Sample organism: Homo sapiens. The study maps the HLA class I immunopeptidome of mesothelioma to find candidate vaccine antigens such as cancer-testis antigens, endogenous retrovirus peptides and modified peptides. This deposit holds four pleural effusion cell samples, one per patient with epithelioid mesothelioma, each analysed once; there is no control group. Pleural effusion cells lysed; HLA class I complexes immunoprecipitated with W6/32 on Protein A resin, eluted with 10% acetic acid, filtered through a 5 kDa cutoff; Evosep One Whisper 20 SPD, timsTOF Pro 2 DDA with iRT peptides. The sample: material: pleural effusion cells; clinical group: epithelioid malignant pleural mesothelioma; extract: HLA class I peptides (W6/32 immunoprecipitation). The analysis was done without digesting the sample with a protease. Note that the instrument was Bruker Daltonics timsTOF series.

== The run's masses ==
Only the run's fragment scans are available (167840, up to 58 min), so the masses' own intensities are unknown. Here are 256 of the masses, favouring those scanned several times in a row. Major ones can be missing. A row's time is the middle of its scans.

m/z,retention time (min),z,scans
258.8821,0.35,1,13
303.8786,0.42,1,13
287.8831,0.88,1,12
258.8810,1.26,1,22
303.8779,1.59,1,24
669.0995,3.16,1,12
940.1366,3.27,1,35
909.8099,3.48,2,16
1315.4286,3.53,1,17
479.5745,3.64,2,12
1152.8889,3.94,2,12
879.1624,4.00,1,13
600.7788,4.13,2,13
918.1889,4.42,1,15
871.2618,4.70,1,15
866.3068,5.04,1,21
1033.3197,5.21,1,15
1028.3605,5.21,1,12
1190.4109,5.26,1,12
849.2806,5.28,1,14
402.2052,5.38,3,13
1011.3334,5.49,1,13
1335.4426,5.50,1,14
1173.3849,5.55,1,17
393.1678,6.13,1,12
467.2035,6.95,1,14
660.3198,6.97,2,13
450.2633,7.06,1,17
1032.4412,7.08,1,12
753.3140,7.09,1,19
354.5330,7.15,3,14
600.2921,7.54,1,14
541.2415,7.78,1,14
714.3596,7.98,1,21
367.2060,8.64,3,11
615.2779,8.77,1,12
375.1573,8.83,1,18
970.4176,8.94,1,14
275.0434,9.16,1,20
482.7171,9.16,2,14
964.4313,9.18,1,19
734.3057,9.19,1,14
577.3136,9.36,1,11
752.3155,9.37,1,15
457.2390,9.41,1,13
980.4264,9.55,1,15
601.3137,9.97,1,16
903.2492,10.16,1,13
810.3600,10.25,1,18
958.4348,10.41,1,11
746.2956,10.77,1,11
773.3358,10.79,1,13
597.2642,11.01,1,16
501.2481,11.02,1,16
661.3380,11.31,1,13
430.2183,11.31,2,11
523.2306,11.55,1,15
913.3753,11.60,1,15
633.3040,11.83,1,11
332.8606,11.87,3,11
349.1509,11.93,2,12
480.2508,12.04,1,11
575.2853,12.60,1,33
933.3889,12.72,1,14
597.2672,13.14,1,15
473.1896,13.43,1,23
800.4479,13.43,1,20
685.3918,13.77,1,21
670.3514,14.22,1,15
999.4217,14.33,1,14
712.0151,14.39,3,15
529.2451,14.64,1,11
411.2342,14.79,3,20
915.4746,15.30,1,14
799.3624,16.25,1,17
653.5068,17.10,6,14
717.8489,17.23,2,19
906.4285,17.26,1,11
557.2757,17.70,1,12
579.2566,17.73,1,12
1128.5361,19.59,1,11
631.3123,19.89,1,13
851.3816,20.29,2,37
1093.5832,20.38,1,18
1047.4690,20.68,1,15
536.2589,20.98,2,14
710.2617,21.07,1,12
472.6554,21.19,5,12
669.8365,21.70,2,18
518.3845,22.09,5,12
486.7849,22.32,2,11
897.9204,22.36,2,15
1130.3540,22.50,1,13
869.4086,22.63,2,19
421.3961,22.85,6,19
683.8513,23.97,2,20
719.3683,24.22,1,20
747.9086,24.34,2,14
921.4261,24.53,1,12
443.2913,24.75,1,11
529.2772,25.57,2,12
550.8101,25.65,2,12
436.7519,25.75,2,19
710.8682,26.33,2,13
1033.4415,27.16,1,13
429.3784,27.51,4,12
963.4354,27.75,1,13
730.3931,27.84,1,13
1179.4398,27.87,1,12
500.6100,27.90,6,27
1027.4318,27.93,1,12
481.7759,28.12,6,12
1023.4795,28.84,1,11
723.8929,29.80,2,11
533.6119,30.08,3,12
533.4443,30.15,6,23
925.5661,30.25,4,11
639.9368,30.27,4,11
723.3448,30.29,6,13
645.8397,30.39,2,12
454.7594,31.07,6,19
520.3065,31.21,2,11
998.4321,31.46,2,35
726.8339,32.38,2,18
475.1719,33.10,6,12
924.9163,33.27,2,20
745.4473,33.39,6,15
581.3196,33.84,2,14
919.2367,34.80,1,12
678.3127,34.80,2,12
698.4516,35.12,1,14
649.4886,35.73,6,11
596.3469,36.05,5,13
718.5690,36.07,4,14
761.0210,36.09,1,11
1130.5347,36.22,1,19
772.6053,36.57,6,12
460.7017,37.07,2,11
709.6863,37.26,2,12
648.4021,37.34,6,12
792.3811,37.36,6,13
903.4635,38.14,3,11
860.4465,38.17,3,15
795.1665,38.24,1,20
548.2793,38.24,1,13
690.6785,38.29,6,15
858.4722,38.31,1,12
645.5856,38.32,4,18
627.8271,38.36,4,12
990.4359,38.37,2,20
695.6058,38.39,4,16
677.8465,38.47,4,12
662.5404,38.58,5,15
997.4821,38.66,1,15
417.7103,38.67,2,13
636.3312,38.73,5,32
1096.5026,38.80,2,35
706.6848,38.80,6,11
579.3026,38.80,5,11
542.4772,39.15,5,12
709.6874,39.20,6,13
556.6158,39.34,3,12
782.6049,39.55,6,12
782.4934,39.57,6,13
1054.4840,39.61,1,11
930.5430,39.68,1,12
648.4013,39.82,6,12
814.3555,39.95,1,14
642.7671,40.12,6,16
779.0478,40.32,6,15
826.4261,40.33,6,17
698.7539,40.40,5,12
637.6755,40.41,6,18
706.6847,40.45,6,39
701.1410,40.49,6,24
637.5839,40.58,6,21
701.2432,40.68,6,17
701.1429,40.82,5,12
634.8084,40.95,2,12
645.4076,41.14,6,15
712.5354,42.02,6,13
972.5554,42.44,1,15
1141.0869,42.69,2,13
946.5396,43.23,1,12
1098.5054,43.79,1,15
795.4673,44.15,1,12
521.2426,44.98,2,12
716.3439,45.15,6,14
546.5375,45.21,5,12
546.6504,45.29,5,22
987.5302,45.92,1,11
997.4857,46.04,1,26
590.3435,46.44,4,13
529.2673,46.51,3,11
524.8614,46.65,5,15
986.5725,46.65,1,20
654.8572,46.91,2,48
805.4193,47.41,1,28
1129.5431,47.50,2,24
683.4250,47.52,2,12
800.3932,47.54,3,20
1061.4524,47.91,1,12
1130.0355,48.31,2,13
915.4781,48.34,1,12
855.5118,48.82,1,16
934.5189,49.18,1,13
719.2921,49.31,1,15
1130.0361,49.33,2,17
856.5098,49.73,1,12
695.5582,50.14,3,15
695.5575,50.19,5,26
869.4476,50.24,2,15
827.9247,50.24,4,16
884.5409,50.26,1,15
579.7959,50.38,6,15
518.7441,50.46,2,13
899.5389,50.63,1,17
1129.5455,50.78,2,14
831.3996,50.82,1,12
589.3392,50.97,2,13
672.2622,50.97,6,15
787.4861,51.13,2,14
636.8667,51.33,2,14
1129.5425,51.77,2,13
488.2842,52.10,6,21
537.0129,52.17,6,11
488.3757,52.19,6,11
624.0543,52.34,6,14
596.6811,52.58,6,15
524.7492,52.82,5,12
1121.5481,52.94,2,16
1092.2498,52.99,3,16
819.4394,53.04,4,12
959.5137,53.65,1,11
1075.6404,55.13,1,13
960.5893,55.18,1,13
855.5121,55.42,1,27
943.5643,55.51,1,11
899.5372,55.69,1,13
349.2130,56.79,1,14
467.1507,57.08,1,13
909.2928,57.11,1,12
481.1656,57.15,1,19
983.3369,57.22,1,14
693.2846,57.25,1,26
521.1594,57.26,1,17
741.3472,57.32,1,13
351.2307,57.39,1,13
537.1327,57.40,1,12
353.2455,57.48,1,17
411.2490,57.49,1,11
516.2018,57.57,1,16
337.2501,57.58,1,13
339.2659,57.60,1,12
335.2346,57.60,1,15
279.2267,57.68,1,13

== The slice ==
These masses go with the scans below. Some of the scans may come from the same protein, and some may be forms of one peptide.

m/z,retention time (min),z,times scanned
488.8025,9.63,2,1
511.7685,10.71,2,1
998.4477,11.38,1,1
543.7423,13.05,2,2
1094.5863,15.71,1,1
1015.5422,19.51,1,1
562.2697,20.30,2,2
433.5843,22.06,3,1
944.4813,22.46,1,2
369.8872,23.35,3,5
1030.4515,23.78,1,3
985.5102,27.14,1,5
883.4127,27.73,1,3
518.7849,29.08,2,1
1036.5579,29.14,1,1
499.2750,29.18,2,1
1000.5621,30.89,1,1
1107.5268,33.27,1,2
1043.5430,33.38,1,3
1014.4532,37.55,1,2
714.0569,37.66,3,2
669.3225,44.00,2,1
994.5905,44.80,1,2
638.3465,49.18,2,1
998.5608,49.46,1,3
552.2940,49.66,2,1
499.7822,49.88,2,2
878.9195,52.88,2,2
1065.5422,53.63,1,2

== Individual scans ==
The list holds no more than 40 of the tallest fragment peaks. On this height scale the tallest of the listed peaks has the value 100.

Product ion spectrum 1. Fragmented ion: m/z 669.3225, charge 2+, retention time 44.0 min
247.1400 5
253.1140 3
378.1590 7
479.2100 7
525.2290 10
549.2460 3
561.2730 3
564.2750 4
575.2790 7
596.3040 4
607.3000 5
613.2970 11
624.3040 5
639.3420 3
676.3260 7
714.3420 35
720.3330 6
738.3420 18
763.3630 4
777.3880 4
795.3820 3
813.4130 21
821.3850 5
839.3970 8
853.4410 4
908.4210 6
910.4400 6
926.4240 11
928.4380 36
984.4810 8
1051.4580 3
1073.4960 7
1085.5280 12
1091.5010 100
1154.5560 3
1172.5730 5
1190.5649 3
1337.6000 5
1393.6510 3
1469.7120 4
Peak labels: 253.1140 [y2+ +SF], 613.2970 [y5+ +KMT], 714.3420 [y6+ +T], 813.4130 [y7+ +V], 928.4380 [y8+ +D], 1091.5010 [y9+ +Y], 1190.5649 [y10+ +V], 247.1400 [b2+ +FV], 525.2290 [b4+ +YD], 624.3040 [b5+ +V], 853.4410 [b7+ +TK], 984.4810 [b8+ +M], 1085.5280 [b9+ +T], 1172.5730 [b10+ +S], 910.4400 [y8-H2O+], 1073.4960 [y9-H2O+], 1154.5560 [b10-H2O+], 596.3040 [a5+], 378.1590 [internal VYD], 479.2100 [internal YDVT]
Proposed sequence: FVYDVTKMTSF
Reliability: confident, 99%
Protein: Ras-related protein Rab-33A (RAB33A, Q14088)

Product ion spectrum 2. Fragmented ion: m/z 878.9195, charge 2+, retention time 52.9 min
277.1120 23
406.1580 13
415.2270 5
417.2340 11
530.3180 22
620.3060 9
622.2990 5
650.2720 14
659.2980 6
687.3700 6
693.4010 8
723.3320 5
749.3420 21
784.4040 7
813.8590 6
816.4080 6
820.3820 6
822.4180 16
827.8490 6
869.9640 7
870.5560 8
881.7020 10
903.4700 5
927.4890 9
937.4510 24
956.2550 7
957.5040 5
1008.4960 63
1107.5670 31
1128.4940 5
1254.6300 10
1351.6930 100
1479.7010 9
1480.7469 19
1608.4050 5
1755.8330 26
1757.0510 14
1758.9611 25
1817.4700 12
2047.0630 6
Peak labels: 417.2340 [y3+ +ERL], 530.3180 [y4+ +I], 693.4010 [y5+ +Y], 822.4180 [y6+ +E], 937.4510 [y7+ +D], 1008.4960 [y8+ +A], 1107.5670 [y9+ +V], 1254.6300 [y10+ +F], 1351.6930 [y11+ +P], 1480.7469 [y12+ +E], 277.1120 [b2+ +FE], 406.1580 [b3+ +E], 650.2720 [b5+ +PF], 749.3420 [b6+ +V], 820.3820 [b7+ +A], 415.2270 [internal PFVA], 659.2980 [internal PFVADE]
Proposed sequence: FEEPFVADEYIERL
Reliability: confident, 99%
Protein: Exocyst complex component 5 (EXOC5, O00471)

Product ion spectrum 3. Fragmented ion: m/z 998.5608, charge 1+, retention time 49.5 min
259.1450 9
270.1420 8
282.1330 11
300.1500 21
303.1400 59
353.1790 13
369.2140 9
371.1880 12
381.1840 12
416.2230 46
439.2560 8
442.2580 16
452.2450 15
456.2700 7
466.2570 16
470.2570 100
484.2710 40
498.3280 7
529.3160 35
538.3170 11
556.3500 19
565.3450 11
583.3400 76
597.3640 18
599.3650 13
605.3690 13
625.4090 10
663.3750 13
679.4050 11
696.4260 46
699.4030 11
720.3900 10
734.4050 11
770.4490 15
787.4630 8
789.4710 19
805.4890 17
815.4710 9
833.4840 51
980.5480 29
Peak labels: 303.1400 [y2+ +HF], 416.2230 [y3+ +L], 529.3160 [y4+ +L], 699.4030 [y6+ +AV], 770.4490 [y7+ +A], 300.1500 [b3+ +EVA], 371.1880 [b4+ +A], 470.2570 [b5+ +V], 583.3400 [b6+ +L], 696.4260 [b7+ +L], 833.4840 [b8+ +H], 353.1790 [b4-H2O+], 452.2450 [b5-H2O+], 565.3450 [b6-H2O+], 815.4710 [b8-H2O+], 442.2580 [a5+], 805.4890 [a8+], 980.5480 [prec-H2O+]
Proposed sequence: EVAAVLLHF
Reliability: confident, 99%
Protein: Exocyst complex component 5 (EXOC5, O00471)

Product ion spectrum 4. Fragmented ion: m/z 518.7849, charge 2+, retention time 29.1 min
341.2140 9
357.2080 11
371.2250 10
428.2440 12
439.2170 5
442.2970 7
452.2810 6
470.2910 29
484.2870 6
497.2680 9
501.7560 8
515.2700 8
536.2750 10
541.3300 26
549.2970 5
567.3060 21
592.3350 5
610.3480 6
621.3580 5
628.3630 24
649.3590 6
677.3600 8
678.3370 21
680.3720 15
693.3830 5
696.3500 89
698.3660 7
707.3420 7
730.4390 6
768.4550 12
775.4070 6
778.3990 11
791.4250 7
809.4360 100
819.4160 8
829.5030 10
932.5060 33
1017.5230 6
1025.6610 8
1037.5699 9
Peak labels: 439.2170 [y4+], 567.3060 [y5+ +K], 696.3500 [y6+ +E], 809.4360 [y7+ +I], 341.2140 [b3+ +NLI], 768.4550 [b7+], 428.2440 [b8++ +S], 549.2970 [y5-H2O+], 678.3370 [y6-H2O+], 791.4250 [y7-H2O+], 357.2080 [internal EKV], 371.2250 [internal IEK], 470.2910 [internal IEKV]
Proposed sequence: NLIEKVASY
Reliability: confident, 99%
Protein: Complement factor B (CFB, P00751)

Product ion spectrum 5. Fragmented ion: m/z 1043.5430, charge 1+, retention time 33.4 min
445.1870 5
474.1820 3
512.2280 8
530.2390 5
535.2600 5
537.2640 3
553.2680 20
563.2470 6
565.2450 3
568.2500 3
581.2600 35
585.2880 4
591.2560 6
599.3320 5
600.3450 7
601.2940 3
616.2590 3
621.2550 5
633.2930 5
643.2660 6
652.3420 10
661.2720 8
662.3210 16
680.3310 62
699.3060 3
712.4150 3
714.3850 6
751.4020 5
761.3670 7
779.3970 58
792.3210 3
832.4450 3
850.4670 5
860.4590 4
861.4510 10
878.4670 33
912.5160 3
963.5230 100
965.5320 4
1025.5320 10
Peak labels: 600.3450 [y5+], 714.3850 [y6+ +N], 581.2600 [b5+], 680.3310 [b6+ +V], 779.3970 [b7+ +V], 878.4670 [b8+ +V], 563.2470 [b5-H2O+], 662.3210 [b6-H2O+], 860.4590 [b8-H2O+], 553.2680 [a5+], 652.3420 [a6+], 751.4020 [a7+], 850.4670 [a8+], 1025.5320 [prec-H2O+]
Proposed sequence: ESINHVVVF
Reliability: confident, 99%
Protein: Protein Hikeshi (HIKESHI, Q53FT3)

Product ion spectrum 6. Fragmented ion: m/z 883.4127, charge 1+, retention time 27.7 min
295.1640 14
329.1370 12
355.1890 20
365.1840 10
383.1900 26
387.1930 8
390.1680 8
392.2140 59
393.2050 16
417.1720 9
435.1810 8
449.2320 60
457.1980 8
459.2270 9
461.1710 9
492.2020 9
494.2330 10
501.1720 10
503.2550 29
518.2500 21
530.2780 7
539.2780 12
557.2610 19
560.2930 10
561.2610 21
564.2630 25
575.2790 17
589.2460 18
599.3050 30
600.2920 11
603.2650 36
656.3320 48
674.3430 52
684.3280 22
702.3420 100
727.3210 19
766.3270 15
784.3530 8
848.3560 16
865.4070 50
Peak labels: 295.1640 [y2+ +IY], 392.2140 [y3+ +P], 449.2320 [y4+ +G], 564.2630 [y5+ +D], 727.3210 [y6+ +Y], 784.3530 [y7+ +G], 435.1810 [b4+], 492.2020 [b5+ +G], 589.2460 [b6+ +P], 702.3420 [b7+ +I], 766.3270 [y7-H2O+], 417.1720 [b4-H2O+], 684.3280 [b7-H2O+], 561.2610 [a6+], 674.3430 [a7+], 865.4070 [prec-H2O+], 383.1900 [internal DGPI]
Proposed sequence: VGYDGPIY
Reliability: confident, 99%
Protein: Integrator complex subunit 11 (INTS11, Q5TA45)

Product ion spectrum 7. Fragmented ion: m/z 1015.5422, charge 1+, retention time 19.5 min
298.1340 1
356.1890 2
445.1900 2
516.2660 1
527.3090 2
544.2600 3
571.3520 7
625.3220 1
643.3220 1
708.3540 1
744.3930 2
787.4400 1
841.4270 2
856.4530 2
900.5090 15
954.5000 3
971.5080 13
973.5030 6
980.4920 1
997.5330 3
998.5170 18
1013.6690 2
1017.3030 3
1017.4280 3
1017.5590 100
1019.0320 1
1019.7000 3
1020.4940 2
Peak labels: 571.3520 [y5+], 787.4400 [y7+ +SE], 900.5090 [y8+ +I], 445.1900 [b4+], 544.2600 [b5+ +V], 643.3220 [b6+ +V], 841.4270 [b8+ +TP], 625.3220 [b6-H2O+], 516.2660 [a5+], 997.5330 [prec-H2O+], 998.5170 [prec-NH3+]
Proposed sequence: DISEVVTPR
Reliability: confident, 99%
Protein: Complement factor B (CFB, P00751)

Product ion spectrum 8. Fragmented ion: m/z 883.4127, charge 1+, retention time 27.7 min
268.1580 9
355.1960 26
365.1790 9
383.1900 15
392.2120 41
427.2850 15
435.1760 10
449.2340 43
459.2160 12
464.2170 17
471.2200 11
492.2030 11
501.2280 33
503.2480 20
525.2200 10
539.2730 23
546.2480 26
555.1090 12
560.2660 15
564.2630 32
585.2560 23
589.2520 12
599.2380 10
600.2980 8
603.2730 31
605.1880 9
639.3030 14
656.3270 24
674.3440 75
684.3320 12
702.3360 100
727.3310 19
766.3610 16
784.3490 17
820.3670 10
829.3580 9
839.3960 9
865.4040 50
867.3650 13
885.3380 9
Same precursor as scan 6 and at about the same time. Recurring here: scan 6's b5+, b6+, b7+, y3+, y4+, y5+, y6+ and y7+.
Peak labels: 392.2120 [y3+ +PIY], 449.2340 [y4+ +G], 564.2630 [y5+ +D], 727.3310 [y6+ +Y], 784.3490 [y7+ +G], 435.1760 [b4+], 492.2030 [b5+ +G], 589.2520 [b6+ +P], 702.3360 [b7+ +I], 546.2480 [y5-H2O+], 684.3320 [b7-H2O+], 674.3440 [a7+], 865.4040 [prec-H2O+], 268.1580 [internal GPI], 383.1900 [internal DGPI]
Proposed sequence: VGYDGPIY
Reliability: confident, 99%
Protein: Integrator complex subunit 11 (INTS11, Q5TA45)

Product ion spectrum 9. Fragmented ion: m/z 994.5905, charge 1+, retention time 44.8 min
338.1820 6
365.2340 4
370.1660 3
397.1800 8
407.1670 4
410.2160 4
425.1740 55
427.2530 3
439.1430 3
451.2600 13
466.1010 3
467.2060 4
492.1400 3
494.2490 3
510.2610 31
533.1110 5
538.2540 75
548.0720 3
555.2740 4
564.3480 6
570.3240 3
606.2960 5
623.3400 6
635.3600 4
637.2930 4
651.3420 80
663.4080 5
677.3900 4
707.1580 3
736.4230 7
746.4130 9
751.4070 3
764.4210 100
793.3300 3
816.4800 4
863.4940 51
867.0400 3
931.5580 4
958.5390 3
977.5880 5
Peak labels: 425.1740 [b4+], 538.2540 [b5+ +I], 651.3420 [b6+ +I], 764.4210 [b7+ +L], 863.4940 [b8+ +V], 407.1670 [b4-H2O+], 746.4130 [b7-H2O+], 397.1800 [a4+], 510.2610 [a5+], 623.3400 [a6+], 736.4230 [a7+], 338.1820 [internal SHI], 451.2600 [internal SHII]
Proposed sequence: AESHIILVL
Reliability: confident, 98%
Protein: Dolichyl-diphosphooligosaccharide--protein glycosyltransferase subunit TUSC3 (TUSC3, Q13454)

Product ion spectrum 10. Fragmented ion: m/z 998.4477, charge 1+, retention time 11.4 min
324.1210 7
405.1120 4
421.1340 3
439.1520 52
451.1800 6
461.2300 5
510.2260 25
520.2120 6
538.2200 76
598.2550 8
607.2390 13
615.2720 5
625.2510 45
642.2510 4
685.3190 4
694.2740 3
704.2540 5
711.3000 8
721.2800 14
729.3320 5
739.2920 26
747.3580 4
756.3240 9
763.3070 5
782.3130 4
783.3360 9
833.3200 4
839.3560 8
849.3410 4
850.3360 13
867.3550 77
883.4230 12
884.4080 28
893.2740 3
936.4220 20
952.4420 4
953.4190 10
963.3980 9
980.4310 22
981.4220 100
Peak labels: 461.2300 [y4+], 883.4230 [y8+], 439.1520 [b4+], 538.2200 [b5+ +V], 625.2510 [b6+ +S], 739.2920 [b7+ +N], 867.3550 [b8+ +Q], 729.3320 [y7-NH3+], 520.2120 [b5-H2O+], 607.2390 [b6-H2O+], 721.2800 [b7-H2O+], 849.3410 [b8-H2O+], 510.2260 [a5+], 711.3000 [a7+], 839.3560 [a8+], 980.4310 [prec-H2O+], 981.4220 [prec-NH3+], 324.1210 [internal HAD]
Proposed sequence: DHADVSNQL
Reliability: confident, 99%
Protein: V-type proton ATPase subunit B, brain isoform (ATP6V1B2, P21281)

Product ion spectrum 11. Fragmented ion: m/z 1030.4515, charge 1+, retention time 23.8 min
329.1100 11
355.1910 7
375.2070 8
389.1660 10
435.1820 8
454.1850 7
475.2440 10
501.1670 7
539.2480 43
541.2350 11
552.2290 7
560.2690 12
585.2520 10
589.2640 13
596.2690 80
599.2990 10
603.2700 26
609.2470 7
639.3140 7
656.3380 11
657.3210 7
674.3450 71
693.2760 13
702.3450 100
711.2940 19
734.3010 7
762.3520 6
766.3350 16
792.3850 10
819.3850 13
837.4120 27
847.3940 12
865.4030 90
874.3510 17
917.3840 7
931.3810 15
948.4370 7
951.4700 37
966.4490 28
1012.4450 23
Relative to scan 6, this peptide measures about 147.04 Da heavier. Recurring here: scan 6's b4+ and b7+. Moved by the same mass: that scan's y3+ to 539.2480 (y4+ here), y4+ to 596.2690 (y5+ here), y5+ to 711.2940 (y6+ here), y6+ to 874.3510 (y7+ here), y7+ to 931.3810 (y8+ here).
Peak labels: 329.1100 [y2+ +YM[+15.9949]], 539.2480 [y4+ +PI], 596.2690 [y5+ +G], 711.2940 [y6+ +D], 874.3510 [y7+ +Y], 931.3810 [y8+ +G], 435.1820 [b4+], 589.2640 [b6+ +GP], 702.3450 [b7+ +I], 865.4030 [b8+ +Y], 475.2440 [y4-CH4SO+], 693.2760 [y6-H2O+], 847.3940 [b8-H2O+], 674.3450 [a7+], 837.4120 [a8+], 966.4490 [prec-CH4SO+], 1012.4450 [prec-H2O+]
Proposed sequence: VGYDGPIYM[+15.9949]
Reliability: confident, 99%
Protein: Integrator complex subunit 11 (INTS11, Q5TA45)

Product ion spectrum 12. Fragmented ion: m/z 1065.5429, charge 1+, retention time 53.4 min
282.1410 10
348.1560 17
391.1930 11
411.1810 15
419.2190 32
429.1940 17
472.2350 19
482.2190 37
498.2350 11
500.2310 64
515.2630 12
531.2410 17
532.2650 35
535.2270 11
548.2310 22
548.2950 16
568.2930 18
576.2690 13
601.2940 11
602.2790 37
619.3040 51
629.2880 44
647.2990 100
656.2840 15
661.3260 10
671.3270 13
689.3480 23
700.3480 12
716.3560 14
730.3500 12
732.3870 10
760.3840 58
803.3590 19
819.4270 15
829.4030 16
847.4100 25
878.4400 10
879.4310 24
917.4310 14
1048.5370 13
Peak labels: 429.1940 [b4+], 500.2310 [b5+ +A], 647.2990 [b6+ +F], 760.3840 [b7+ +L], 847.4100 [b8+ +S], 482.2190 [b5-H2O+], 629.2880 [b6-H2O+], 829.4030 [b8-H2O+], 472.2350 [a5+], 619.3040 [a6+], 732.3870 [a7+], 819.4270 [a8+], 348.1560 [internal EAF], 419.2190 [internal AFLS]
Proposed sequence: EVAEAFLSSL
Reliability: fairly confident, 95%
Protein: Complement factor B (CFB, P00751)

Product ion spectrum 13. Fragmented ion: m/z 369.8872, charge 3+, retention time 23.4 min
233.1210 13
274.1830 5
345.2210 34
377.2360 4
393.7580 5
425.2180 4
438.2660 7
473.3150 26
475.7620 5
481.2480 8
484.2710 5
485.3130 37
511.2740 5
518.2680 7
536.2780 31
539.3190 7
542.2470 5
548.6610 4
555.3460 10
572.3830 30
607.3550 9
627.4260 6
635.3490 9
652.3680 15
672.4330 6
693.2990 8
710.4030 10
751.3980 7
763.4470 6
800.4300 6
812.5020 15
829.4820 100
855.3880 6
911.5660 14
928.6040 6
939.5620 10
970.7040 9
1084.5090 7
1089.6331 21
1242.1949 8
Peak labels: 345.2210 [y3+ +VQV], 473.3150 [y4+ +K], 572.3830 [y5+ +V], 536.2780 [b5+], 635.3490 [b6+ +V], 763.4470 [b7+ +K], 555.3460 [y5-NH3+], 518.2680 [b5-H2O+], 607.3550 [a6+]
Proposed sequence: HIIDGVKVQV
Reliability: tentative, 50%
Protein: SRA stem-loop-interacting RNA-binding protein, mitochondrial (SLIRP, Q9GZT3), if the peptide is right

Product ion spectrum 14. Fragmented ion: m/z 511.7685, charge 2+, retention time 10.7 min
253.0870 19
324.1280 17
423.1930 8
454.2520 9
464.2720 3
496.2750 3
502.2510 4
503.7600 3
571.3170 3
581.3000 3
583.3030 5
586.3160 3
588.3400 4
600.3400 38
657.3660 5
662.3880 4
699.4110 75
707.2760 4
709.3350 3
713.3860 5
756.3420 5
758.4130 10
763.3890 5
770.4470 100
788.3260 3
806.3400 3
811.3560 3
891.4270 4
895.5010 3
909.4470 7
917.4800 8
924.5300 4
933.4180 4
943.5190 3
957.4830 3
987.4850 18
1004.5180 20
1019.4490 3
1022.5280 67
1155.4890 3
Peak labels: 600.3400 [y5+], 699.4110 [y6+ +V], 770.4470 [y7+ +A], 454.2520 [y8++ +H], 253.0870 [b2+ +DH], 324.1280 [b3+ +A], 423.1930 [b4+ +V], 763.3890 [b7+ +SPR], 891.4270 [b8+ +Q], 496.2750 [y4-NH3+], 583.3030 [y5-NH3+], 1022.5280 [prec+]
Proposed sequence: DHAVSPRQL
Reliability: confident, 99%
Protein: G1/S-specific cyclin-D3 (CCND3, P30281)

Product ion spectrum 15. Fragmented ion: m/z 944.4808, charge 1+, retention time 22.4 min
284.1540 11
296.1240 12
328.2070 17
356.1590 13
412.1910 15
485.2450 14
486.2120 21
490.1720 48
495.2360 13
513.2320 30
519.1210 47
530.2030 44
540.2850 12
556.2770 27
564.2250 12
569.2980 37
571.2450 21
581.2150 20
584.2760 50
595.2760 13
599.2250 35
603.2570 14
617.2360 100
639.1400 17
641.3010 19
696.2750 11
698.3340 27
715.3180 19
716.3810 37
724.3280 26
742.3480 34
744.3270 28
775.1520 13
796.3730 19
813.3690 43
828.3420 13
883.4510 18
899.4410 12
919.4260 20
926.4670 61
Peak labels: 569.2980 [y6+], 716.3810 [y7+ +F], 513.2320 [b4+], 584.2760 [b5+ +A], 641.3010 [b6+ +G], 742.3480 [b7+ +T], 813.3690 [b8+ +A], 698.3340 [y7-H2O+], 495.2360 [b4-H2O+], 724.3280 [b7-H2O+], 485.2450 [a4+], 556.2770 [a5+], 926.4670 [prec-H2O+]
Proposed sequence: EVFHAGTAL
Reliability: confident, 99%
Protein: Trifunctional purine biosynthetic protein adenosine-3 (GART, P22102)

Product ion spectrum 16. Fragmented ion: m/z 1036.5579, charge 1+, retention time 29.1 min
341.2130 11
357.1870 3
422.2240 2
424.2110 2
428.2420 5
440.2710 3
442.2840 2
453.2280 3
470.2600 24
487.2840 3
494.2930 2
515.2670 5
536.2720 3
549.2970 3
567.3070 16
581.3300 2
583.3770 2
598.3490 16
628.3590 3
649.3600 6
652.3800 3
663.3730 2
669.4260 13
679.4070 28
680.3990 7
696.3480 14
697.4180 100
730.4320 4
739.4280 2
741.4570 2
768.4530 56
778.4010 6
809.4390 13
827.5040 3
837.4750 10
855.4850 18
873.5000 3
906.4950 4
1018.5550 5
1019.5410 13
The same neutral mass as scan 4, at another charge and at about the same time. The peaks in common include that scan's b3+, b7+, y5+, y6+ and y7+.
Peak labels: 567.3070 [y5+], 696.3480 [y6+ +E], 809.4390 [y7+ +I], 341.2130 [b3+ +NLI], 470.2600 [b4+ +E], 598.3490 [b5+ +K], 697.4180 [b6+ +V], 768.4530 [b7+ +A], 855.4850 [b8+ +S], 549.2970 [y5-H2O+], 453.2280 [b4-NH3+], 679.4070 [b6-H2O+], 837.4750 [b8-H2O+], 669.4260 [a6+], 1018.5550 [prec-H2O+], 428.2420 [internal EKVA], 680.3990 [b6-H2O+ isotope]
Proposed sequence: NLIEKVASY
Reliability: confident, 99%
Protein: Complement factor B (CFB, P00751)

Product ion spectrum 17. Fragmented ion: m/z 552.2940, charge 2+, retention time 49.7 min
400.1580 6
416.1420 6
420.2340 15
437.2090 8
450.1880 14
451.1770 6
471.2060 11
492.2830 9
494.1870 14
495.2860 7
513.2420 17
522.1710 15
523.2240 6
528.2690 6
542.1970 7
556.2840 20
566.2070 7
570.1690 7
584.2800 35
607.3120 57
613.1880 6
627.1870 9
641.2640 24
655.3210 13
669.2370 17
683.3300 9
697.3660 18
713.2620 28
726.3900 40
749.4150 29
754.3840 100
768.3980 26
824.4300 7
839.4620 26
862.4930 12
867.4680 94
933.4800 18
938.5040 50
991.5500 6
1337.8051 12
Peak labels: 933.4800 [y8+], 607.3120 [b6+], 754.3840 [b7+ +F], 867.4680 [b8+ +L], 938.5040 [b9+ +A], 726.3900 [a7+], 839.4620 [a8+], 400.1580 [internal HDF], 437.2090 [internal IAHD], 513.2420 [internal HDFL]
Proposed sequence: AVIAHDFLAF
Reliability: confident, 99%
Protein: G1/S-specific cyclin-D3 (CCND3, P30281)

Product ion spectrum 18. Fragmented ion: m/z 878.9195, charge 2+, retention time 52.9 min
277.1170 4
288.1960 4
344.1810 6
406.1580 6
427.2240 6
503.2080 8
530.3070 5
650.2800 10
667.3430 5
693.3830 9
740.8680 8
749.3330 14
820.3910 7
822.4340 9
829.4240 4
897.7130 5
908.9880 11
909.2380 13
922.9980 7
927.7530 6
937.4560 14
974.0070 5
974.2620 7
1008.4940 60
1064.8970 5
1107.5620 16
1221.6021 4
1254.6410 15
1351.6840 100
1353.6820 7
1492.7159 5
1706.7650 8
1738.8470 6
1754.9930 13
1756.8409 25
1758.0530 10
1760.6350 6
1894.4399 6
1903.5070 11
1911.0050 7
The same precursor as scan 2 and at about the same time. Shared peaks include that scan's b6+, b7+, y6+, y7+, y8+, y9+, y10+ and y11+.
Peak labels: 288.1960 [y2+ +RL], 693.3830 [y5+ +YIE], 822.4340 [y6+ +E], 937.4560 [y7+ +D], 1008.4940 [y8+ +A], 1107.5620 [y9+ +V], 1254.6410 [y10+ +F], 1351.6840 [y11+ +P], 740.8680 [y12++ +E], 277.1170 [b2+ +FE], 406.1580 [b3+ +E], 503.2080 [b4+ +P], 650.2800 [b5+ +F], 749.3330 [b6+ +V], 820.3910 [b7+ +A], 667.3430 [y11-H2O++], 1756.8409 [prec+]
Proposed sequence: FEEPFVADEYIERL
Reliability: confident, 99%
Protein: Exocyst complex component 5 (EXOC5, O00471)

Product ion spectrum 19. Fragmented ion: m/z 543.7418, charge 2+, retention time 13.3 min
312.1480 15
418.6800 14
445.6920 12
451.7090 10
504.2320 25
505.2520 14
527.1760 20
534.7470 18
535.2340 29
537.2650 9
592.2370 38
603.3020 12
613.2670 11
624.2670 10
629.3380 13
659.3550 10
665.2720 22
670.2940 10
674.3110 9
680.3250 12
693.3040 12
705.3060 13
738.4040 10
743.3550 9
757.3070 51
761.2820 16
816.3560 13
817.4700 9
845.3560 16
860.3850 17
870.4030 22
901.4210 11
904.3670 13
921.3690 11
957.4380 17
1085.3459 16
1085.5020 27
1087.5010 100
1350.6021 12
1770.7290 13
Peak labels: no ion series assigned
Proposed sequence: no confident match

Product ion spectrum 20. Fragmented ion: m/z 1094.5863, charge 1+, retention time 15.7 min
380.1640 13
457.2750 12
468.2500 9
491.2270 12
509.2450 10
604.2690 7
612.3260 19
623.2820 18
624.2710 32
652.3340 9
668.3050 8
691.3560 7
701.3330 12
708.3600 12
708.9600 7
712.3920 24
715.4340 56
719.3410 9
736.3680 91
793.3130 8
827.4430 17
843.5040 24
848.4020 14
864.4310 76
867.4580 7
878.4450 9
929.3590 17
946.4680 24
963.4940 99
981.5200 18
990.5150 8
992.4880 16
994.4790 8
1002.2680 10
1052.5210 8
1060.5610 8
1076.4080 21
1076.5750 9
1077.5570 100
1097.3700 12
Peak labels: 715.4340 [y6+], 843.5040 [y7+ +Q], 380.1640 [b3+ +NHQ], 623.2820 [b5+ +KD], 736.3680 [b6+ +I], 864.4310 [b7+ +Q], 963.4940 [b8+ +V], 491.2270 [b4-NH3+], 719.3410 [b6-NH3+], 946.4680 [b8-NH3+], 1076.5750 [prec-H2O+], 1077.5570 [prec-NH3+], 509.2450 [internal HQKD]
Proposed sequence: NHQKDIQVL
Reliability: confident, 99%
Protein: E3 ubiquitin-protein transferase RMND5A (RMND5A, Q9H871)

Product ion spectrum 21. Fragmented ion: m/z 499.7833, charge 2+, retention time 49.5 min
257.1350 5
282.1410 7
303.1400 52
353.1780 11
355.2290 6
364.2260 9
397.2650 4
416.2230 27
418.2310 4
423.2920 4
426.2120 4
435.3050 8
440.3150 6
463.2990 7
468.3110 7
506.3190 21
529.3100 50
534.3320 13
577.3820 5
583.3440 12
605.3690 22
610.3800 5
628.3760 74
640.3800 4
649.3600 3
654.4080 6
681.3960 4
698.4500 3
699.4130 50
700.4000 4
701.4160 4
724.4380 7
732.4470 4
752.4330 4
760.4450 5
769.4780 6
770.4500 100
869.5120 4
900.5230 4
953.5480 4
The same neutral mass as scan 3, at another charge and at about the same time. The peaks in common include that scan's b6+, y2+, y3+, y4+, y6+ and y7+.
Peak labels: 303.1400 [y2+ +HF], 416.2230 [y3+ +L], 529.3100 [y4+ +L], 628.3760 [y5+ +V], 699.4130 [y6+ +A], 770.4500 [y7+ +A], 869.5120 [y8+ +V], 583.3440 [b6+], 282.1410 [b3-H2O+], 353.1780 [b4-H2O+], 355.2290 [internal AAVL], 364.2260 [internal LLH], 463.2990 [internal VLLH]
Proposed sequence: EVAAVLLHF
Reliability: confident, 99%
Protein: Exocyst complex component 5 (EXOC5, O00471)

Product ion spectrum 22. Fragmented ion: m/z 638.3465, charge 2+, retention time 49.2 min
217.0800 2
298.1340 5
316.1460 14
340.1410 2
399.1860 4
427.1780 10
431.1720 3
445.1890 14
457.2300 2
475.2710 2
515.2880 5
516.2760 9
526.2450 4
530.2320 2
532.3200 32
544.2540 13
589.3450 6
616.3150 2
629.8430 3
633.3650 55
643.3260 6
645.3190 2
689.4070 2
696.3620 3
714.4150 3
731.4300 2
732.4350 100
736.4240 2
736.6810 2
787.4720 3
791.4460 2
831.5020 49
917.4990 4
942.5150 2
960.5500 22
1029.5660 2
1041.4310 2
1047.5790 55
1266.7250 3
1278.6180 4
Relative to scan 7, the neutral mass is about 260.14 Da heavier. Recurring here: scan 7's b4+, b5+ and b6+. Moved by the same mass: scan 7's y5+ to 831.5020 (y7+ here), y7+ to 1047.5790 (y9+ here).
Peak labels: 532.3200 [y4+], 633.3650 [y5+ +T], 732.4350 [y6+ +V], 831.5020 [y7+ +V], 960.5500 [y8+ +E], 1047.5790 [y9+ +S], 316.1460 [b3+ +DIS], 445.1890 [b4+ +E], 544.2540 [b5+ +V], 643.3260 [b6+ +V], 515.2880 [y4-NH3+], 714.4150 [y6-H2O+], 1029.5660 [y9-H2O+], 298.1340 [b3-H2O+], 427.1780 [b4-H2O+], 526.2450 [b5-H2O+], 629.8430 [prec-NH3++], 217.0800 [internal SE]
Proposed sequence: DISEVVTPRFL
Reliability: confident, 99%
Protein: Complement factor B (CFB, P00751)

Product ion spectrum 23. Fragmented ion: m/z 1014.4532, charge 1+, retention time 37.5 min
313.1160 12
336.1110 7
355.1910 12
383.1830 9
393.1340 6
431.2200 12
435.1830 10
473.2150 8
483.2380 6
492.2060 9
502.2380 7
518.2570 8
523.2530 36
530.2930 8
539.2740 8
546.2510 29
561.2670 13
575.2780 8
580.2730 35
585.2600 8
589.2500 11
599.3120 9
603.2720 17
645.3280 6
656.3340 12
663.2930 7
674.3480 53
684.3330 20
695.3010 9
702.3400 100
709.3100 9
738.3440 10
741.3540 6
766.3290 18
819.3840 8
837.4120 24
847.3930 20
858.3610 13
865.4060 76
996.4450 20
Compared with scan 11, the neutral mass is about 16.00 Da lighter. The peaks in common include scan 11's b4+, b6+, b7+ and b8+. Moved by the same mass: that scan's y2+ to 313.1160, y4+ to 523.2530, y5+ to 580.2730, y6+ to 695.3010, y7+ to 858.3610.
Peak labels: 313.1160 [y2+ +YM], 523.2530 [y4+ +PI], 580.2730 [y5+ +G], 695.3010 [y6+ +D], 858.3610 [y7+ +Y], 435.1830 [b4+], 492.2060 [b5+ +G], 589.2500 [b6+ +P], 702.3400 [b7+ +I], 865.4060 [b8+ +Y], 684.3330 [b7-H2O+], 847.3930 [b8-H2O+], 561.2670 [a6+], 674.3480 [a7+], 837.4120 [a8+], 996.4450 [prec-H2O+], 336.1110 [internal GYD], 383.1830 [internal DGPI], 393.1340 [internal GYDG], 431.2200 [internal GPIY]
Proposed sequence: VGYDGPIYM
Reliability: confident, 99%
Protein: Integrator complex subunit 11 (INTS11, Q5TA45)

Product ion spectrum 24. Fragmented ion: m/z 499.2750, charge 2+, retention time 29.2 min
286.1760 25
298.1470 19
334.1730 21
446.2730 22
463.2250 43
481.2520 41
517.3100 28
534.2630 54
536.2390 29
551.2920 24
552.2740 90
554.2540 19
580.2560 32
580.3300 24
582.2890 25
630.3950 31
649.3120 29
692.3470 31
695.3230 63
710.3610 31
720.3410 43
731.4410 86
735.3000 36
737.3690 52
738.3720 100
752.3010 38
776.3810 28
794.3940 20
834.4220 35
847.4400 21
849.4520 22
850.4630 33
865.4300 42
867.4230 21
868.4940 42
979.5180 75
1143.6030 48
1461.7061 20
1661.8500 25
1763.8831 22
Peak labels: 446.2730 [y3+ +WKL], 517.3100 [y4+ +A], 630.3950 [y5+ +L], 731.4410 [y6+ +T], 868.4940 [y7+ +H], 552.2740 [b5+], 463.2250 [b4-H2O+], 534.2630 [b5-H2O+], 720.3410 [b6-H2O+], 286.1760 [internal TLA]
Proposed sequence: EHTLAWKL
Reliability: confident, 99%
Protein: Trifunctional purine biosynthetic protein adenosine-3 (GART, P22102)

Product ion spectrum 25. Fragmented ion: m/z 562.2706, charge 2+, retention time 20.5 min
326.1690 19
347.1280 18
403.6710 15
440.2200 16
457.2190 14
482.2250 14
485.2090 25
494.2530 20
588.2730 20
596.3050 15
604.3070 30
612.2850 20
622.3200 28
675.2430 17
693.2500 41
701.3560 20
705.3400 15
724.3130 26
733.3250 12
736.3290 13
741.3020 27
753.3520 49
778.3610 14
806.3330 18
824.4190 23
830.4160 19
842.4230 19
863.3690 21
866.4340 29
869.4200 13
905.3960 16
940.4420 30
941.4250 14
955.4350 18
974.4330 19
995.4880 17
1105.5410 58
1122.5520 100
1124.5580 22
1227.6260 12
Peak labels: 494.2530 [y4+], 622.3200 [y5+ +Q], 753.3520 [y6+ +M], 866.4340 [y7+ +I], 995.4880 [y8+ +E], 604.3070 [y5-H2O+], 736.3290 [y6-NH3+], 485.2090 [b4-NH3+], 612.2850 [b5-H2O+], 741.3020 [b6-H2O+], 869.4200 [b7-H2O+], 940.4420 [b8-H2O+], 941.4250 [b8-NH3+]
Proposed sequence: QEIMQEKAF
Reliability: confident, 99%
Protein: Trifunctional purine biosynthetic protein adenosine-3 (GART, P22102)

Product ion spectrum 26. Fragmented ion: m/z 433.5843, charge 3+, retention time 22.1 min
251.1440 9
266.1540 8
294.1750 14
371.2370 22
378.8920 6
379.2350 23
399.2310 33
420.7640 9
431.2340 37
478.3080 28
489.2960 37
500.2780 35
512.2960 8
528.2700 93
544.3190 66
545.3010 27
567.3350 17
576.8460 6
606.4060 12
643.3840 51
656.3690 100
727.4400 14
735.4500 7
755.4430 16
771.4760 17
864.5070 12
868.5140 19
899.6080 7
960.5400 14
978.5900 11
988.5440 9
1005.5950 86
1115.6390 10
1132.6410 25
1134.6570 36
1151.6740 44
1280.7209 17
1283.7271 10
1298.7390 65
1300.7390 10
Peak labels: 294.1750 [y2+ +KF], 431.2340 [y3+ +H], 544.3190 [y4+ +L], 643.3840 [y5+ +V], 771.4760 [y6+ +K], 399.2310 [b3+ +REL], 528.2700 [b4+ +E], 656.3690 [b5+ +K], 755.4430 [b6+ +V], 868.5140 [b7+ +L], 567.3350 [b9++ +HK], 988.5440 [b8-NH3+], 1115.6390 [b9-H2O+], 371.2370 [a3+], 500.2780 [a4+], 727.4400 [a6+], 1298.7390 [prec+], 251.1440 [internal LH], 266.1540 [internal HK], 379.2350 [internal LHK], 478.3080 [internal KVLH]
Proposed sequence: RELEKVLHKF
Reliability: confident, 99%
Protein: E3 ubiquitin-protein transferase RMND5A (RMND5A, Q9H871)

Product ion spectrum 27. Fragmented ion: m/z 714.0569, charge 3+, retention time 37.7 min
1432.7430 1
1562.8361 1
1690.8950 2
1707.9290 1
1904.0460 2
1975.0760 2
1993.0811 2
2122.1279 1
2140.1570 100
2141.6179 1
Peak labels: 1707.9290 [b17+], 1904.0460 [b19+ +PV], 1975.0760 [b20+ +A], 1562.8361 [b16-NH3+], 1690.8950 [b17-NH3+], 2140.1570 [prec+]
Proposed sequence: [+42.0106]-AASAARGAAALRRSINQPVAF
Reliability: tentative, 60%
Other contenders: ELGPRKAGLILSQLGDLSSW (doubtful, 10%)
Protein: SRA stem-loop-interacting RNA-binding protein, mitochondrial (SLIRP, Q9GZT3), if the peptide is right

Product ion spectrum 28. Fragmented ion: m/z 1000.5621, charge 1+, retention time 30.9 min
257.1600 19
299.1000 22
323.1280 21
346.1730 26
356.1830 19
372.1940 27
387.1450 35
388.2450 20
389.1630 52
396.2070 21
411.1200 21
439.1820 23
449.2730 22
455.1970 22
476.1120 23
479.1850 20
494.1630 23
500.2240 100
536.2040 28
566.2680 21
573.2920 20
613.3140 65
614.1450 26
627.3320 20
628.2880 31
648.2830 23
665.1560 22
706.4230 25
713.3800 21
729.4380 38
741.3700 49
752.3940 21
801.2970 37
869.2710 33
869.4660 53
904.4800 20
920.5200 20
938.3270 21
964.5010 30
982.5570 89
Peak labels: 388.2450 [y3+ +QKL], 729.4380 [y6+ +DII], 387.1450 [b4+], 500.2240 [b5+ +I], 613.3140 [b6+ +I], 741.3700 [b7+ +Q], 869.4660 [b8+ +K], 713.3800 [a7+], 982.5570 [prec-H2O+]
Proposed sequence: EAADIIQKL
Reliability: tentative, 60%
Other contenders: MRPDLKGAL (doubtful, 15%); DPMRLQKI (doubtful, 10%); NKEQIQKI (doubtful, 10%)
Protein: Exocyst complex component 5 (EXOC5, O00471), if the peptide is right

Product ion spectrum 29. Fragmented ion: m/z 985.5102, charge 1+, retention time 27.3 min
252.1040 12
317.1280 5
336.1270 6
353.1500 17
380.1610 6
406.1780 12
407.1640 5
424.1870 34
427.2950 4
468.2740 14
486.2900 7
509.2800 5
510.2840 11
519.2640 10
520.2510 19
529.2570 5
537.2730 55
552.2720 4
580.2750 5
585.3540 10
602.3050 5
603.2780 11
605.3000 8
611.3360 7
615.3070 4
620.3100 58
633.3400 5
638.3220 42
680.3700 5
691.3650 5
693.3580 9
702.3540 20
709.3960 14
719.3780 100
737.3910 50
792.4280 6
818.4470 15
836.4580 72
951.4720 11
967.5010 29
Peak labels: 633.3400 [y6+], 252.1040 [b2+ +NH], 353.1500 [b3+ +T], 424.1870 [b4+ +A], 537.2730 [b5+ +L], 638.3220 [b6+ +T], 737.3910 [b7+ +V], 836.4580 [b8+ +V], 406.1780 [b4-H2O+], 407.1640 [b4-NH3+], 519.2640 [b5-H2O+], 520.2510 [b5-NH3+], 620.3100 [b6-H2O+], 719.3780 [b7-H2O+], 818.4470 [b8-H2O+], 509.2800 [a5+], 709.3960 [a7+], 967.5010 [prec-H2O+]
Proposed sequence: NHTALTVVM
Reliability: confident, 99%
Protein: Trifunctional purine biosynthetic protein adenosine-3 (GART, P22102)

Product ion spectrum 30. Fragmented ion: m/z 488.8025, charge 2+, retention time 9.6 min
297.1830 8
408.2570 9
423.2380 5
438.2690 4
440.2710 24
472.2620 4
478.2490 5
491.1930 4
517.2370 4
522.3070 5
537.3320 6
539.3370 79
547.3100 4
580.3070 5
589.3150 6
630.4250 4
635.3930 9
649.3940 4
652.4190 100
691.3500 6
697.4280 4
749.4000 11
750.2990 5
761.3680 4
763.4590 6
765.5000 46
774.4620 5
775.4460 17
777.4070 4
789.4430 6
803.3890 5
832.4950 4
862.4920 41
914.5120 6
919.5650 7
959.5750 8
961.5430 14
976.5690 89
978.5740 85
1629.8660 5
Peak labels: 440.2710 [y3+ +HKR], 539.3370 [y4+ +V], 652.4190 [y5+ +I], 765.5000 [y6+ +L], 919.5650 [y8+ +GP], 438.2690 [b5+], 537.3320 [b6+ +V], 423.2380 [y3-NH3+], 522.3070 [y4-NH3+], 635.3930 [y5-NH3+]
Proposed sequence: GGPLIVHKR
Reliability: confident, 99%
Protein: Complement factor B (CFB, P00751)

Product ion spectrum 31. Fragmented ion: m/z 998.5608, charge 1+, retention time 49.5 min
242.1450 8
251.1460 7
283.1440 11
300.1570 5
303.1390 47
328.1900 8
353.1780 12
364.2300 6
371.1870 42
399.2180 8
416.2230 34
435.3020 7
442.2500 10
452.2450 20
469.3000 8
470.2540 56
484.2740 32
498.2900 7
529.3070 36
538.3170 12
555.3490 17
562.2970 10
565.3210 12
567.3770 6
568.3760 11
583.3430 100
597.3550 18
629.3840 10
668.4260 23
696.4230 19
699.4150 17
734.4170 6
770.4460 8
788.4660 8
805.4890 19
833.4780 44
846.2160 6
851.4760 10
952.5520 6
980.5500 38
The same precursor as scan 3 and at about the same time. Shared peaks include that scan's b6+, b7+, b8+, y2+, y3+, y4+, y6+ and y7+.
Peak labels: 303.1390 [y2+ +HF], 416.2230 [y3+ +L], 529.3070 [y4+ +L], 699.4150 [y6+ +AV], 770.4460 [y7+ +A], 300.1570 [b3+ +EVA], 371.1870 [b4+ +A], 470.2540 [b5+ +V], 583.3430 [b6+ +L], 696.4230 [b7+ +L], 833.4780 [b8+ +H], 353.1780 [b4-H2O+], 452.2450 [b5-H2O+], 565.3210 [b6-H2O+], 555.3490 [a6+], 668.4260 [a7+], 805.4890 [a8+], 980.5500 [prec-H2O+], 242.1450 [internal VAA], 251.1460 [internal LH], 364.2300 [internal LLH]
Proposed sequence: EVAAVLLHF
Reliability: confident, 99%
Protein: Exocyst complex component 5 (EXOC5, O00471)

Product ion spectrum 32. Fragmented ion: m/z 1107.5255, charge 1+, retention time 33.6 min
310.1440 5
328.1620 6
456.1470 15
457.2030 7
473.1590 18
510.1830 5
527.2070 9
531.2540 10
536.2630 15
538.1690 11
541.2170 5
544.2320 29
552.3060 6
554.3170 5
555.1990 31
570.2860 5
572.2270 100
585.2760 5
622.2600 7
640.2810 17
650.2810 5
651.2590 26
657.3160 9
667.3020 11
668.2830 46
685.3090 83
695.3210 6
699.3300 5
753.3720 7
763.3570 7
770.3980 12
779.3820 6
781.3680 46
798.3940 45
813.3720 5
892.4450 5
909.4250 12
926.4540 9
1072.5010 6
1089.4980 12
Peak labels: 473.1590 [b4+], 572.2270 [b5+ +V], 685.3090 [b6+ +L], 798.3940 [b7+ +I], 926.4540 [b8+ +Q], 555.1990 [b5-NH3+], 667.3020 [b6-H2O+], 668.2830 [b6-NH3+], 781.3680 [b7-NH3+], 909.4250 [b8-NH3+], 544.2320 [a5+], 657.3160 [a6+], 770.3980 [a7+], 328.1620 [internal NNV], 457.2030 [internal ENNV]
Proposed sequence: DENNVLIQY
Reliability: fairly confident, 95%
Protein: Exocyst complex component 5 (EXOC5, O00471)

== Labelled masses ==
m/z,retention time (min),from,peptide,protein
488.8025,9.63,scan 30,GGPLIVHKR,CFB
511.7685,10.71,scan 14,DHAVSPRQL,CCND3
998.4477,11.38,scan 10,DHADVSNQL,ATP6V1B2
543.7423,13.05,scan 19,unknown,-
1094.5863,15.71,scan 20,NHQKDIQVL,RMND5A
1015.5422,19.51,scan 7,DISEVVTPR,CFB
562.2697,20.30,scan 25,QEIMQEKAF,GART
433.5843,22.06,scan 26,RELEKVLHKF,RMND5A
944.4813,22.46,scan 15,EVFHAGTAL,GART
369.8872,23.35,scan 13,HIIDGVKVQV (uncertain),"SLIRP, if the peptide is right"
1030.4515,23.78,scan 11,VGYDGPIYM[+15.9949],INTS11
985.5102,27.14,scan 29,NHTALTVVM,GART
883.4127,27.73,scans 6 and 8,VGYDGPIY,INTS11
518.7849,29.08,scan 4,NLIEKVASY,CFB
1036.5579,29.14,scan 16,NLIEKVASY,CFB
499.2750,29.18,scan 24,EHTLAWKL,GART
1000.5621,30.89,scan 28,EAADIIQKL (uncertain),"EXOC5, if the peptide is right"
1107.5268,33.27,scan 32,DENNVLIQY,EXOC5
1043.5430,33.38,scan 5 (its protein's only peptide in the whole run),ESINHVVVF,HIKESHI (rests on one peptide)
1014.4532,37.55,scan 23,VGYDGPIYM,INTS11
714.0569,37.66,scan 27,[+42.0106]-AASAARGAAALRRSINQPVAF (uncertain),"SLIRP, if the peptide is right"
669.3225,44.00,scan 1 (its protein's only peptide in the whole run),FVYDVTKMTSF,RAB33A (rests on one peptide)
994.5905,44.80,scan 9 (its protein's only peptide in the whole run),AESHIILVL,TUSC3 (rests on one peptide)
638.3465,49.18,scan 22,DISEVVTPRFL,CFB
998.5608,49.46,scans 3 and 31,EVAAVLLHF,EXOC5
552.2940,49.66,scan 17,AVIAHDFLAF,CCND3
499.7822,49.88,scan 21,EVAAVLLHF,EXOC5
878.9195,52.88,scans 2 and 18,FEEPFVADEYIERL,EXOC5
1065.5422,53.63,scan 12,EVAEAFLSSL,CFB

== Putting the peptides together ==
- Scans 2, 3, 18, 21, 31 and 32: 3 peptides of Exocyst complex component 5 (EXOC5, O00471). These scans cover residues 8-21, 214-222 and 564-572 of its 708 residues. Scan 28 may belong here too.
- Scans 4, 7, 12, 16, 22 and 30: 5 peptides of Complement factor B (CFB, P00751). These scans cover residues 229-238, 295-303, 671-681 and 700-708 of its 764 residues.
- Scans 6, 8, 11 and 23: 2 peptides of Integrator complex subunit 11 (INTS11, Q5TA45). These scans cover residues 84-92 of its 600 residues.
- Scans 14 and 17: 2 peptides of G1/S-specific cyclin-D3 (CCND3, P30281). These scans cover residues 129-137 and 154-163 of its 292 residues.
- Scans 15, 24, 25 and 29: 4 peptides of Trifunctional purine biosynthetic protein adenosine-3 (GART, P22102). These scans cover residues 14-21, 172-180, 331-339 and 366-374 of its 1010 residues.
- Scans 20 and 26: 2 peptides of E3 ubiquitin-protein transferase RMND5A (RMND5A, Q9H871). These scans cover residues 9-18 and 226-234 of its 391 residues.